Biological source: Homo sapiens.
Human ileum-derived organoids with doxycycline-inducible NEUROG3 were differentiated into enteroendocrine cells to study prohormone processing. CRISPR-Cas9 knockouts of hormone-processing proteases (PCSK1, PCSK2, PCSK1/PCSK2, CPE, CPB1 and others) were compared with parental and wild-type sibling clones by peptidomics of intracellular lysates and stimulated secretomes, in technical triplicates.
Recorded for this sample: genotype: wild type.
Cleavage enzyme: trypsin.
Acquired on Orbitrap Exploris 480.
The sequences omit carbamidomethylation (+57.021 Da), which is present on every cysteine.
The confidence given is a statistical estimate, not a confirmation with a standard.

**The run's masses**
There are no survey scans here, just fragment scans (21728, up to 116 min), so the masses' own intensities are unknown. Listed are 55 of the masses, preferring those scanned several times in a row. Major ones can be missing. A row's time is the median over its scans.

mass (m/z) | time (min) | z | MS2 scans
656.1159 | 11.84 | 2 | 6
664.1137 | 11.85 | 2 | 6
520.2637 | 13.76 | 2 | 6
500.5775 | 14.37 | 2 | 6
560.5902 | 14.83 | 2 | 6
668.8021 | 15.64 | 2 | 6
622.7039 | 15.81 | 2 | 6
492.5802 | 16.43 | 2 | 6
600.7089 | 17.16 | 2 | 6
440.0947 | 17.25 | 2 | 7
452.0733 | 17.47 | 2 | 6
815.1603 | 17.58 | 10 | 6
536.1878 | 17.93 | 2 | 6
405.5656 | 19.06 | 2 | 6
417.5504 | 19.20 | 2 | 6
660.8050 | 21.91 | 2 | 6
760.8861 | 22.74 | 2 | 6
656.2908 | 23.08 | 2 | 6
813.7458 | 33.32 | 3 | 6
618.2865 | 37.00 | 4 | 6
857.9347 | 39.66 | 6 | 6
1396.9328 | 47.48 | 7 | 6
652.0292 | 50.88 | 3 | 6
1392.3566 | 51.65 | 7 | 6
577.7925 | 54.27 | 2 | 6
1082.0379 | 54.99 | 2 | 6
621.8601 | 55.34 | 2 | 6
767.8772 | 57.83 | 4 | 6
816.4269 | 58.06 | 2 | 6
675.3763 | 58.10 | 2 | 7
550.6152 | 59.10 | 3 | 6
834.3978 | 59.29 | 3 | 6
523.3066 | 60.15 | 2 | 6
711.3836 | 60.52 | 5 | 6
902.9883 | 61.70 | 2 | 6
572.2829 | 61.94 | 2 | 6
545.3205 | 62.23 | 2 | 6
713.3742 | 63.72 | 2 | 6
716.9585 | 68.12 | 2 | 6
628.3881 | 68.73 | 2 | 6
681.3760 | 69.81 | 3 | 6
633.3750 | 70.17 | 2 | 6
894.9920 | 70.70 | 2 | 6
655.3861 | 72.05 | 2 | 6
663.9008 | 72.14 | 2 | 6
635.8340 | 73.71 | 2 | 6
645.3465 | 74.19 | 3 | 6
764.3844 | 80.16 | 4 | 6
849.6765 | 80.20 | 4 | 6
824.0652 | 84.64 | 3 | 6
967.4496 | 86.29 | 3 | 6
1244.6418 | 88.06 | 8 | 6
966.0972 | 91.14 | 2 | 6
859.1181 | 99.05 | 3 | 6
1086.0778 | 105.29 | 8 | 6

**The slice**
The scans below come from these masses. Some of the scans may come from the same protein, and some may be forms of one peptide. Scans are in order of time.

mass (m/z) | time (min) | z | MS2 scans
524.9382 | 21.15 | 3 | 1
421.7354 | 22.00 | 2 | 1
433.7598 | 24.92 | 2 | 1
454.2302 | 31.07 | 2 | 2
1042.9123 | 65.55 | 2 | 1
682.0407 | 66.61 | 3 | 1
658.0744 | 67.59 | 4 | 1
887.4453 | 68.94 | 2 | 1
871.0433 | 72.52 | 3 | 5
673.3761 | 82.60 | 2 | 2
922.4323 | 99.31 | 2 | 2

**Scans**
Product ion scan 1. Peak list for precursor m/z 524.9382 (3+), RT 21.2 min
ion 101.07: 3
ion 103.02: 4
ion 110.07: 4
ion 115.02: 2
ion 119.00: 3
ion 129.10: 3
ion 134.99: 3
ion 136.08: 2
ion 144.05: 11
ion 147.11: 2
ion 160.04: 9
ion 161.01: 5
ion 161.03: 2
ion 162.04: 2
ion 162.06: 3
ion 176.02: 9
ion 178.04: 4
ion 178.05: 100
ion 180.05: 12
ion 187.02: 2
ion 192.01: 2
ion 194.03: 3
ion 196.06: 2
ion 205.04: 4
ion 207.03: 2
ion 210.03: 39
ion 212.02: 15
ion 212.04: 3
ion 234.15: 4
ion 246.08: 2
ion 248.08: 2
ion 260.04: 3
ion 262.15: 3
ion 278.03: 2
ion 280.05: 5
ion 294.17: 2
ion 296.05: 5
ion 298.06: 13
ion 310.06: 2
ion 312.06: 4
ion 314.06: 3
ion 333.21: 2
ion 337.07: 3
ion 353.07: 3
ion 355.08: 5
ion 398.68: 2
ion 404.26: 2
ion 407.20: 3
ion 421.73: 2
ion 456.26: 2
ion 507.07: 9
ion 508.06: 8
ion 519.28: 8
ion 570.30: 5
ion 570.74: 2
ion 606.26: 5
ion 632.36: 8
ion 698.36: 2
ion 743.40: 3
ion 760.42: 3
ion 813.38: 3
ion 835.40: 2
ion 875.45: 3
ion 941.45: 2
Shortlist:
* GERLNQDQLDAVSK	0.90
Fragment ions: 101.07 -> immonium Q | 129.10 -> y1-H2O | 147.11 -> y1 | 234.15 -> y2 | 333.21 -> y3 | 398.68 -> b7-NH3++ | 404.26 -> y4 | 407.20 -> b7++ | 456.26 -> b4 | 519.28 -> y5 | 570.30 -> b5 | 632.36 -> y6 | 698.36 -> b6 | 743.40 -> y7-NH3 | 760.42 -> y7 | 813.38 -> b7 | 875.45 -> y8 | 941.45 -> b8

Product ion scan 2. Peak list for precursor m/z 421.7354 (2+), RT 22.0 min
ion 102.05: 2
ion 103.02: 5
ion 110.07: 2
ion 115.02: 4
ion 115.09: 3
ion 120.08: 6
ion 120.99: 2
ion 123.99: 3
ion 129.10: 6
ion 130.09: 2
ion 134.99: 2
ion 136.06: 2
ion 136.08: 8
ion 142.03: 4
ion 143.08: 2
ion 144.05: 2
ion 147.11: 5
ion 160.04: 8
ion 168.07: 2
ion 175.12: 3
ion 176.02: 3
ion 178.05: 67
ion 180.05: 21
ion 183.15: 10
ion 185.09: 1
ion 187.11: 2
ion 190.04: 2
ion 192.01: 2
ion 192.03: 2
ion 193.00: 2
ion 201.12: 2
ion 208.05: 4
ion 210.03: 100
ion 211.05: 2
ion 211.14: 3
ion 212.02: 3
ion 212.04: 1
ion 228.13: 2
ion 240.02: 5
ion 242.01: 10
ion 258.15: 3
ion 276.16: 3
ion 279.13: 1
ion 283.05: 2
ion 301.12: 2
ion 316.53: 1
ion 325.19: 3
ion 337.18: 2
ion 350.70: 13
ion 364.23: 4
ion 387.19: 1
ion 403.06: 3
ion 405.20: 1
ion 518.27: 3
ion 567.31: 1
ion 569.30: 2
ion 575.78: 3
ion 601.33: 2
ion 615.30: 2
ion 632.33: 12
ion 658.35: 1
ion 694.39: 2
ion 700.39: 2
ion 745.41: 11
Shortlist:
* PLNLEEK	0.90
Fragment ions: 102.05 -> immonium E | 129.10 -> y1-H2O | 130.09 -> y1-NH3 | 147.11 -> y1 | 183.15 -> a2 | 211.14 -> b2 | 258.15 -> y2-H2O | 276.16 -> y2 | 325.19 -> b3 | 387.19 -> y3-H2O | 405.20 -> y3 | 567.31 -> b5 | 615.30 -> y5-NH3 | 632.33 -> y5 | 745.41 -> y6

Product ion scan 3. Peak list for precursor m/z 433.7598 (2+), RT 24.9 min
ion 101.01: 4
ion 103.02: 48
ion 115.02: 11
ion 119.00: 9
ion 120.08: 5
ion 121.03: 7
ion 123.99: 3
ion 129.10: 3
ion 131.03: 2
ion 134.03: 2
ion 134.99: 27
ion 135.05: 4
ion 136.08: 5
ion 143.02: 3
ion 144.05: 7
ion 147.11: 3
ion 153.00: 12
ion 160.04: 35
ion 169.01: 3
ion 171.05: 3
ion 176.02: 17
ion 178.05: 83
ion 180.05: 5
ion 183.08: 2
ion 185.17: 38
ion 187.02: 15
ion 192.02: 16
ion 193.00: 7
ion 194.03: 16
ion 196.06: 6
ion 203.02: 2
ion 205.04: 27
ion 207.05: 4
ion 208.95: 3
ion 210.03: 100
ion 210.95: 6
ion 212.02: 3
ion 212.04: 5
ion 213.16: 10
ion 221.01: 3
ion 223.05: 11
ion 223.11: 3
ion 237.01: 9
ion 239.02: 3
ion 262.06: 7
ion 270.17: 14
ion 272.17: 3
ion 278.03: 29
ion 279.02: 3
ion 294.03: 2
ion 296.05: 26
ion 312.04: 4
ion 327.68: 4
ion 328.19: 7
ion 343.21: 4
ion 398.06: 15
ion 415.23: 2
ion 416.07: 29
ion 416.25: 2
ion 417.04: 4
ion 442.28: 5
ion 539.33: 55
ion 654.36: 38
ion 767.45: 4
Shortlist:
* VIDPVAPR	0.99
Fragment ions: 185.17 -> a2 | 213.16 -> b2 | 270.17 -> y5++ | 272.17 -> y2 | 327.68 -> y6++ | 328.19 -> b3 | 343.21 -> y3 | 442.28 -> y4 | 539.33 -> y5 | 654.36 -> y6 | 767.45 -> y7

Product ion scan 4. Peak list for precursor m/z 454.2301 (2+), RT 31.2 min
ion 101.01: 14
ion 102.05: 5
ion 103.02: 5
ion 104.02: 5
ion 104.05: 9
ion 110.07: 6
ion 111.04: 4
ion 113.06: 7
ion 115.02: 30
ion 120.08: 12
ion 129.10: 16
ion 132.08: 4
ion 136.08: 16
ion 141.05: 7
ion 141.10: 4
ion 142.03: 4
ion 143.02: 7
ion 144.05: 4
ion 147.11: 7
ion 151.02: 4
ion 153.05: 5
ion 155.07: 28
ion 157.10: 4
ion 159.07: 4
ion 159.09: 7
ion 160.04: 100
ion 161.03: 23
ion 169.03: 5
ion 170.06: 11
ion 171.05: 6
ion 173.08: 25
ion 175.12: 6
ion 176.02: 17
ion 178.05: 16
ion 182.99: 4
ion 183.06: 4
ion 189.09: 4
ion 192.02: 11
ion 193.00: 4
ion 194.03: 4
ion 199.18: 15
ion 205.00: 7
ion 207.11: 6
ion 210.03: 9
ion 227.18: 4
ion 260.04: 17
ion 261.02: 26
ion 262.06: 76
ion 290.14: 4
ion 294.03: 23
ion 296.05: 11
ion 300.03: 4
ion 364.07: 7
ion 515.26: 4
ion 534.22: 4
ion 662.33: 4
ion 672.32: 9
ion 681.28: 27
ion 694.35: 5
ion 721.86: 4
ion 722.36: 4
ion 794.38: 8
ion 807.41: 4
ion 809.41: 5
Shortlist:
* IIFEDDR	0.90
Fragment ions: 102.05 -> immonium E | 120.08 -> immonium F | 175.12 -> y1 | 199.18 -> a2 | 227.18 -> b2 | 290.14 -> y2 | 534.22 -> y4 | 681.28 -> y5 | 794.38 -> y6

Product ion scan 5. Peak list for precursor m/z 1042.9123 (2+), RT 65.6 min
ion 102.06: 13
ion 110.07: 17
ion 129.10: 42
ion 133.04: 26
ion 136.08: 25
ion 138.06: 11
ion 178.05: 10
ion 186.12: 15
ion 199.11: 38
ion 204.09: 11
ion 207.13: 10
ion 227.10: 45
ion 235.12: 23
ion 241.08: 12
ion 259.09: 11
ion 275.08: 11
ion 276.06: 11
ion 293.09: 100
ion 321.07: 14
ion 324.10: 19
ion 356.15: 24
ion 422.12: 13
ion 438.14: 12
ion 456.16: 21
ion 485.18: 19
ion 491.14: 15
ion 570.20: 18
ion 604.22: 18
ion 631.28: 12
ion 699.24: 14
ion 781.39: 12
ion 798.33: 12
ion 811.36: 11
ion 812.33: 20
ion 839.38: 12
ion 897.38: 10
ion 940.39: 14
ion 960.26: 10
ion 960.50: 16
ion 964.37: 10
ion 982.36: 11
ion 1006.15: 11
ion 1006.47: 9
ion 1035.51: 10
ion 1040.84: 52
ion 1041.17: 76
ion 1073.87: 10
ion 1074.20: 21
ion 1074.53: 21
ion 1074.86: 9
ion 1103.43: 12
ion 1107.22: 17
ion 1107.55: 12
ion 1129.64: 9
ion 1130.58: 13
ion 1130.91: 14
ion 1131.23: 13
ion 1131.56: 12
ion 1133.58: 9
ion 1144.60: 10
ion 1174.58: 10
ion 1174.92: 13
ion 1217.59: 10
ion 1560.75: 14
Shortlist:
* CCTSICSLYQLENYCN	0.99
Fragment ions: 102.06 -> immonium E | 133.04 -> a1 | 136.08 -> immonium Y | 275.08 -> y2-H2O | 276.06 -> y2-NH3 | 293.09 -> y2 | 321.07 -> b2 | 422.12 -> b3 | 438.14 -> y3-H2O | 456.16 -> y3 | 491.14 -> b4-H2O | 570.20 -> y4 | 604.22 -> b5-H2O | 699.24 -> y5 | 812.33 -> y6 | 940.39 -> y7 | 964.37 -> b8-H2O | 1103.43 -> y8

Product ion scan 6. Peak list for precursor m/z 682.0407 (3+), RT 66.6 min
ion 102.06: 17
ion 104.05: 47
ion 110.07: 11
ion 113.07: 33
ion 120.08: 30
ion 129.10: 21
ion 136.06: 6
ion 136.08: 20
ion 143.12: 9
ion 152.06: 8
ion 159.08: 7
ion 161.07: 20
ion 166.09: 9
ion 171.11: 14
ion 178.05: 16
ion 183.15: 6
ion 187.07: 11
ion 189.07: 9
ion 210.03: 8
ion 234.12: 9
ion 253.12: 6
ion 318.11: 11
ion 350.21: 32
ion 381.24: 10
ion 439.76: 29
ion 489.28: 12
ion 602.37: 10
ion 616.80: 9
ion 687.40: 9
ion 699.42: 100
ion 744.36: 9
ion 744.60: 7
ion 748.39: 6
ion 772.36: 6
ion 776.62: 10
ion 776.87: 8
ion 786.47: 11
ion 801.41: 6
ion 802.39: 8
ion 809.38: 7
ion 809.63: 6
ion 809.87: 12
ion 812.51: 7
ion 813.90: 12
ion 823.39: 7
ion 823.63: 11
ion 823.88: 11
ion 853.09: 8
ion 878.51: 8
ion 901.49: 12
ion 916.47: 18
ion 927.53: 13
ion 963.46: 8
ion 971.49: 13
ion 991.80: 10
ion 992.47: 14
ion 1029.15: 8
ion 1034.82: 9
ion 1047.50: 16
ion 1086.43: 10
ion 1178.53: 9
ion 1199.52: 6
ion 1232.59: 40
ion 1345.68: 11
Shortlist:
* NFIRGVVDSEDLPLNISR	0.90
Fragment ions: 102.06 -> immonium E | 120.08 -> immonium F | 234.12 -> a2 | 350.21 -> y6++ | 489.28 -> y4 | 602.37 -> y5 | 616.80 -> b11++ | 687.40 -> b6 | 699.42 -> y6 | 748.39 -> y14-H2O++ | 786.47 -> b7 | 901.49 -> b8 | 927.53 -> y8 | 971.49 -> b9-NH3 | 1232.59 -> b11 | 1345.68 -> b12

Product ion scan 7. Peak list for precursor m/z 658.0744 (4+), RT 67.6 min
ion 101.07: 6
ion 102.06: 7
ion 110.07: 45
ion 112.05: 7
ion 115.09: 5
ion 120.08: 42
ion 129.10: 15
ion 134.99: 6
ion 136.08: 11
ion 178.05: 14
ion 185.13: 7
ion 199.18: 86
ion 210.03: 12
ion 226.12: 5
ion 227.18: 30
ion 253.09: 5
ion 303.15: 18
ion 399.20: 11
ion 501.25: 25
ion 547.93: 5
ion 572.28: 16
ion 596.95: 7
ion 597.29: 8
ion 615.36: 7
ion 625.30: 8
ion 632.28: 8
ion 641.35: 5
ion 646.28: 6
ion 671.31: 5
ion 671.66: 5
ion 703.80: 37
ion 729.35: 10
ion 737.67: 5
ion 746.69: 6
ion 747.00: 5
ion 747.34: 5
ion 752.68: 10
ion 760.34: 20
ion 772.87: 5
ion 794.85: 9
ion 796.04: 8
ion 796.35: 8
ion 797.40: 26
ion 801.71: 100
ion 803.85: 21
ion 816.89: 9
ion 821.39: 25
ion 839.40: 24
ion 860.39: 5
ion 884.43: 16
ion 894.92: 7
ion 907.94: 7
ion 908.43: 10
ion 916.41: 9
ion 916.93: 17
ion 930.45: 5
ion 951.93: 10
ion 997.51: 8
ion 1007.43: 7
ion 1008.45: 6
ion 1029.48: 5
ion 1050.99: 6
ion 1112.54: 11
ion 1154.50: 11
Shortlist:
* IIFEDDRCLAFHDISPQAPTHF	0.99
Fragment ions: 101.07 -> immonium Q | 102.06 -> immonium E | 110.07 -> immonium H | 120.08 -> immonium F | 185.13 -> int LA | 199.18 -> a2 | 226.12 -> int PQ | 227.18 -> b2 | 253.09 -> int HD | 303.15 -> y2 | 399.20 -> y7++ | 501.25 -> y4 | 572.28 -> y5 | 625.30 -> y11++ | 671.31 -> y17+++ | 752.68 -> y19+++ | 797.40 -> y7 | 801.71 -> y20+++ | 816.89 -> b13++ | 839.40 -> y21+++ | 884.43 -> y8 | 907.94 -> b15-H2O++ | 908.43 -> b15-NH3++ | 916.93 -> b15++ | 997.51 -> y9 | 1112.54 -> y10

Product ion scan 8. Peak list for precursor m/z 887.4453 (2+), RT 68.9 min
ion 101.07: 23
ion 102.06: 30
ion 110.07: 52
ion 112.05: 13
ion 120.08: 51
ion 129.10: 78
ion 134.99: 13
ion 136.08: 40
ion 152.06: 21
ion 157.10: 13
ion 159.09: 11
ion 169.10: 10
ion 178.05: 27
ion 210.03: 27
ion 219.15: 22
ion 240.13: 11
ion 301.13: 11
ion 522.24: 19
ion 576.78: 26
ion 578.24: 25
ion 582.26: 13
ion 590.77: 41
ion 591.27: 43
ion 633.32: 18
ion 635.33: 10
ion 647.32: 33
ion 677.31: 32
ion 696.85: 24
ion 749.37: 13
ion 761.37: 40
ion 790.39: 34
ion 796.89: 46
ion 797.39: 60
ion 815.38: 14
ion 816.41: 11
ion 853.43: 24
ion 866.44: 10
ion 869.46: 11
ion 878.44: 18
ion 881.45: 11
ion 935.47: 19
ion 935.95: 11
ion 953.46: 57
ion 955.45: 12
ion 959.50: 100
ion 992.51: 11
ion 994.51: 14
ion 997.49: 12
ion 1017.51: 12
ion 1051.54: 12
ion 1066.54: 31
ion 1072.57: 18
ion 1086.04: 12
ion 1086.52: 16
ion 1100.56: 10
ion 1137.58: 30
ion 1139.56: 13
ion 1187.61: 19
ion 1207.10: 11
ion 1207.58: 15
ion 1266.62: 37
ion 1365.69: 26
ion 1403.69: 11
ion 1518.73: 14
Shortlist:
* GVVDSEDLPLNISREM	0.99
Fragment ions: 102.06 -> immonium E | 129.10 -> a2 | 157.10 -> b2 | 522.24 -> y4 | 635.33 -> y5 | 749.37 -> y6 | 815.38 -> b8 | 878.44 -> precursor-H2O++ | 959.50 -> y8 | 1072.57 -> y9 | 1139.56 -> b11 | 1187.61 -> y10 | 1403.69 -> y12 | 1518.73 -> y13

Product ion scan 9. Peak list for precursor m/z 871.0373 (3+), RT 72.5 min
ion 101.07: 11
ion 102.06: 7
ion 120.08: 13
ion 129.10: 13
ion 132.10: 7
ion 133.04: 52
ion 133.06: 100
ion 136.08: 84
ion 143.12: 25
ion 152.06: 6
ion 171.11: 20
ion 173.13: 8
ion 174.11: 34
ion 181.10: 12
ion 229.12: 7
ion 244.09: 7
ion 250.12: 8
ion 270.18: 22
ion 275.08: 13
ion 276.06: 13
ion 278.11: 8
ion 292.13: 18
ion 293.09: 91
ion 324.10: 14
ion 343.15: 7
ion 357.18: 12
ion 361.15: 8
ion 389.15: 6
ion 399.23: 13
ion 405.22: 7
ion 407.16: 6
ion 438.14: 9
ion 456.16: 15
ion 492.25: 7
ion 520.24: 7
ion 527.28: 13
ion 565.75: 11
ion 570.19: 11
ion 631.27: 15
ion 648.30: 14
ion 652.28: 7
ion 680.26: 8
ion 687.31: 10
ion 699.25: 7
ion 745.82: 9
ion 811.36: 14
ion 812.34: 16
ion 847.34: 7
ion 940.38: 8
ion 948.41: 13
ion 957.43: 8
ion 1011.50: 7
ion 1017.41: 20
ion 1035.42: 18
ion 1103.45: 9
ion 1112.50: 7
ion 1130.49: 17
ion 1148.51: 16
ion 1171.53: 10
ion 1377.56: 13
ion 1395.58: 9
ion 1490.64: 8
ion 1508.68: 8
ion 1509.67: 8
Against scan 5, the neutral mass is about 526.28 Da heavier. The peaks in common include that scan's y2, y3, y4, y5, y6, y7 and y8. Moved by the same mass: that scan's b2 to 847.34 (b7 here), b3 to 948.41 (b8 here).
Shortlist:
* GIVEQCCTSICSLYQLENYCN	0.99
Fragment ions: 101.07 -> immonium Q | 102.06 -> immonium E | 133.04 -> immonium C(cam) | 133.06 -> y1 | 136.08 -> immonium Y | 143.12 -> a2 | 171.11 -> b2 | 229.12 -> int VE | 244.09 -> int EN | 250.12 -> int NY-CO | 270.18 -> b3 | 275.08 -> y2-H2O | 276.06 -> y2-NH3 | 278.11 -> int NY | 292.13 -> int YQ | 293.09 -> y2 | 324.10 -> int YC | 343.15 -> int SIC-H2O | 357.18 -> int VEQ | 361.15 -> int SIC | 389.15 -> int ENY-H2O | 399.23 -> b4 | 405.22 -> int LYQ | 407.16 -> int ENY | 438.14 -> y3-H2O | 456.16 -> y3 | 492.25 -> int SLYQ | 520.24 -> int LENY | 527.28 -> b5 | 570.19 -> y4 | 687.31 -> b6 | 699.25 -> y5 | 812.34 -> y6 | 847.34 -> b7 | 940.38 -> y7 | 948.41 -> b8 | 1017.41 -> b9-H2O | 1035.42 -> b9 | 1103.45 -> y8 | 1130.49 -> b10-H2O | 1148.51 -> b10 | 1377.56 -> b12-H2O | 1395.58 -> b12 | 1490.64 -> b13-H2O | 1508.68 -> b13 | 1509.67 -> b13 isotope

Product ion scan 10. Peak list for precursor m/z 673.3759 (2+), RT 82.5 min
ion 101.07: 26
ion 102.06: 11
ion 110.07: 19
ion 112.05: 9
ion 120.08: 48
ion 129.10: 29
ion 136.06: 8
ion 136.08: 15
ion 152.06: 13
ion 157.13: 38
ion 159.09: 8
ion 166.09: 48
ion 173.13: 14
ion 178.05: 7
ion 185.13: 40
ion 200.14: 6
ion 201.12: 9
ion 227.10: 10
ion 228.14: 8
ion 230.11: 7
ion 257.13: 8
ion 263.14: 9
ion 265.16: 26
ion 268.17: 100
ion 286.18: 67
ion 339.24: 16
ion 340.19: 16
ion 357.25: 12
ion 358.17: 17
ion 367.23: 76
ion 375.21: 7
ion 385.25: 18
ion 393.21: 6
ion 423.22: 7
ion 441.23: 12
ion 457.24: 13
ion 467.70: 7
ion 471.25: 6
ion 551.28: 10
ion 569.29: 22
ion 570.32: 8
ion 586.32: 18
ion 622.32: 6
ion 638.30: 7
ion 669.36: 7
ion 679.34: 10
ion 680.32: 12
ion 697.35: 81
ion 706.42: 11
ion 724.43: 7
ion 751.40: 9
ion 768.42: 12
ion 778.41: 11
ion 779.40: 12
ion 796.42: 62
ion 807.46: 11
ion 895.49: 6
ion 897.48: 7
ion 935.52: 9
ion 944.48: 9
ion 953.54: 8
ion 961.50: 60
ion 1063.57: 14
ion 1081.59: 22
Shortlist:
* ALTVPELTQQVF	0.99
Fragment ions: 101.07 -> immonium Q | 102.06 -> immonium E | 120.08 -> immonium F | 157.13 -> a2 | 166.09 -> y1 | 173.13 -> int TV-CO | 185.13 -> b2 | 200.14 -> int QV-CO | 201.12 -> int TV | 227.10 -> int PE | 228.14 -> int QV | 230.11 -> int TQ | 257.13 -> int QQ | 265.16 -> y2 | 268.17 -> b3-H2O | 286.18 -> b3 | 340.19 -> int PEL | 357.25 -> a4 | 358.17 -> int TQQ | 367.23 -> b4-H2O | 375.21 -> y3-H2O | 385.25 -> b4 | 393.21 -> y3 | 441.23 -> int PELT | 457.24 -> int TQQV | 471.25 -> int LTQQ | 569.29 -> int PELTQ | 622.32 -> y5 | 697.35 -> int PELTQQ | 706.42 -> b7-H2O | 724.43 -> b7 | 807.46 -> b8-H2O | 935.52 -> b9-H2O | 944.48 -> y8-NH3 | 953.54 -> b9 | 961.50 -> y8 | 1063.57 -> b10-H2O | 1081.59 -> b10

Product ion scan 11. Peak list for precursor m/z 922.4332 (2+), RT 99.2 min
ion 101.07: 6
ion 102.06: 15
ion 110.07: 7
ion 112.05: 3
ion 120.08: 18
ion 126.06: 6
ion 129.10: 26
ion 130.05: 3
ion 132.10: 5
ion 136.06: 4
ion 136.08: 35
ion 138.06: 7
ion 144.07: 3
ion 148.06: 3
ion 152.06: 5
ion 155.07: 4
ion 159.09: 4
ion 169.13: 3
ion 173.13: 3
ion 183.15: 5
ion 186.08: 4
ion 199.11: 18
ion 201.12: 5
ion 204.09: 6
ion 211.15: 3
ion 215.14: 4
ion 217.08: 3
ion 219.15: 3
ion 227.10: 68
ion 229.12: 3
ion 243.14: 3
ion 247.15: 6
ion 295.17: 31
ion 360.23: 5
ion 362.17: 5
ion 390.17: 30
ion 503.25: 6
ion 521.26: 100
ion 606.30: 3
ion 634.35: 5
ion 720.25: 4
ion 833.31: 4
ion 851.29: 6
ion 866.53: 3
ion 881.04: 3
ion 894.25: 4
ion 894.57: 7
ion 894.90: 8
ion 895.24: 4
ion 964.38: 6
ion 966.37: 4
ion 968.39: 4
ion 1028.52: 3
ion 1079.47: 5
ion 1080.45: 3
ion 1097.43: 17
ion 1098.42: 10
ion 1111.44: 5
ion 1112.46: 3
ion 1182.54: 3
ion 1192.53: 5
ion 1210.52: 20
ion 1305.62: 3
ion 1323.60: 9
Shortlist:
* VFIMDSCDELIPEYL	0.99
Fragment ions: 102.06 -> immonium E | 120.08 -> immonium F | 132.10 -> y1 | 136.08 -> immonium Y | 183.15 -> int IP-CO | 199.11 -> int PE-CO | 211.15 -> int IP | 215.14 -> int EL-CO | 219.15 -> a2 | 227.10 -> int PE | 243.14 -> int EL | 247.15 -> b2 | 295.17 -> y2 | 360.23 -> b3 | 390.17 -> int PEY | 503.25 -> y4-H2O | 521.26 -> y4 | 606.30 -> b5 | 634.35 -> y5 | 968.39 -> b8 | 1097.43 -> b9 | 1210.52 -> b10 | 1323.60 -> b11

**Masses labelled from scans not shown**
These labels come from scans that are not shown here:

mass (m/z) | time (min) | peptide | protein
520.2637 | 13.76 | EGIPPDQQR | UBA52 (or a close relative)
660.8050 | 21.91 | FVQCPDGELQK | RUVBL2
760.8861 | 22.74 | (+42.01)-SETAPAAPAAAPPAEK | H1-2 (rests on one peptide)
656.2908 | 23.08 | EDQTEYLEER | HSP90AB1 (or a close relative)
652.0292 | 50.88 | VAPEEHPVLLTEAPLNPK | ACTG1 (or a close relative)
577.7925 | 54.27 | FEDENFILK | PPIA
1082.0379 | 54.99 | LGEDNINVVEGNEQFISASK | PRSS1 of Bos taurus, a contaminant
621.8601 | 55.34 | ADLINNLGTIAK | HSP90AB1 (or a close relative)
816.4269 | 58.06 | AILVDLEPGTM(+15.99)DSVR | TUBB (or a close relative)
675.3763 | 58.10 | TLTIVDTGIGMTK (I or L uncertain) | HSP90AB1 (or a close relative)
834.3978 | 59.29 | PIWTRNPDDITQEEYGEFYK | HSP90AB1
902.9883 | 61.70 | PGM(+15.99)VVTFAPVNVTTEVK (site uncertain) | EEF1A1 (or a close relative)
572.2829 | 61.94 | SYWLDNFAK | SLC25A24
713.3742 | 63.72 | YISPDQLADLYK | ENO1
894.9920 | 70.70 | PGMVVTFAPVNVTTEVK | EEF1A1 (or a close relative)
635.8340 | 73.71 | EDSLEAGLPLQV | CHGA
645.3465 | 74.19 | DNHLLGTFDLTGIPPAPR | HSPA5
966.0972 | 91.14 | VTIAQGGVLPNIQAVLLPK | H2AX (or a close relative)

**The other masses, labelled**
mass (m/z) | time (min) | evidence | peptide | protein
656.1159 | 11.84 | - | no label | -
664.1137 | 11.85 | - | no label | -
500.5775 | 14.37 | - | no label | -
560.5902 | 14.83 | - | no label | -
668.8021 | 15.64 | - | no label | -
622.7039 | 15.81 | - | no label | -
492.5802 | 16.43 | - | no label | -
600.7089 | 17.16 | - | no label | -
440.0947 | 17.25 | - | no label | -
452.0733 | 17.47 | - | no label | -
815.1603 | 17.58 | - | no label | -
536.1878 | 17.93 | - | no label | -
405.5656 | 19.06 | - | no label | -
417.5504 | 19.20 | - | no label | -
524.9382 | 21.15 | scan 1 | GERLNQDQLDAVSK | CAPRIN1
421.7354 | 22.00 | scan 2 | PLNLEEK | -
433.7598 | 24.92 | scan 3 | VIDPVAPR | EPRS1
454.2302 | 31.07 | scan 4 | IIFEDDR | HINT1
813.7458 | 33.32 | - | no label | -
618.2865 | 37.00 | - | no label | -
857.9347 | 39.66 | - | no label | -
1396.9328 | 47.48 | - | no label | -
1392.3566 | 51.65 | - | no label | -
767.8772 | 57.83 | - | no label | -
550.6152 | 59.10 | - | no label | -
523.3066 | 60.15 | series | likely a PEG-type polymer or detergent, one of a series with steps of C2H4O | -
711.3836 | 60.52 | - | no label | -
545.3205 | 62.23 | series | likely a PEG-type polymer or detergent, one of a series with steps of C2H4O | -
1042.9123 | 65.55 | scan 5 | CCTSICSLYQLENYCN | INS
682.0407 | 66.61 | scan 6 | NFIRGVVDSEDLPLNISR | HSP90AB1 (or a close relative)
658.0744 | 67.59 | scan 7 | IIFEDDRCLAFHDISPQAPTHF | HINT1
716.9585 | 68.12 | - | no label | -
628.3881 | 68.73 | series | likely a PEG-type polymer or detergent, one of a series with steps of C2H4O | -
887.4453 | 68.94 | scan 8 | GVVDSEDLPLNISREM | HSP90AB1 (or a close relative)
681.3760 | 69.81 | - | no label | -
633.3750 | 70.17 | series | likely a PEG-type polymer or detergent, one of a series with steps of C2H4O | -
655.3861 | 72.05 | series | likely a PEG-type polymer or detergent, one of a series with steps of C2H4O | -
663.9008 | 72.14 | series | likely a PEG-type polymer or detergent, one of a series with steps of C2H4O | -
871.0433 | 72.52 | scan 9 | GIVEQCCTSICSLYQLENYCN | INS
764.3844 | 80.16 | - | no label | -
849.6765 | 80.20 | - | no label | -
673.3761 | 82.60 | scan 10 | ALTVPELTQQVF | TUBB
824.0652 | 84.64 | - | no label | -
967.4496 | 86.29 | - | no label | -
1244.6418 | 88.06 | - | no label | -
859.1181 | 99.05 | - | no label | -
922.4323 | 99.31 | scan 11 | VFIMDSCDELIPEYL | HSP90AB1 (or a close relative)
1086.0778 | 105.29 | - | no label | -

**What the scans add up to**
- Scans 4 and 7: 2 peptides of Adenosine 5'-monophosphoramidase HINT1 (HINT1, P49773). These scans cover residues 31-52 of its 126 residues.
- Scans 5 and 9: 2 peptides of Insulin (INS, P01308). These scans cover residues 90-110 of its 110 residues.
- Scans 6, 8 and 11: 3 peptides of Heat shock protein HSP 90-beta (HSP90AB1, P08238). These scans cover residues 360-394 of its 724 residues. Each could also come from a close relative.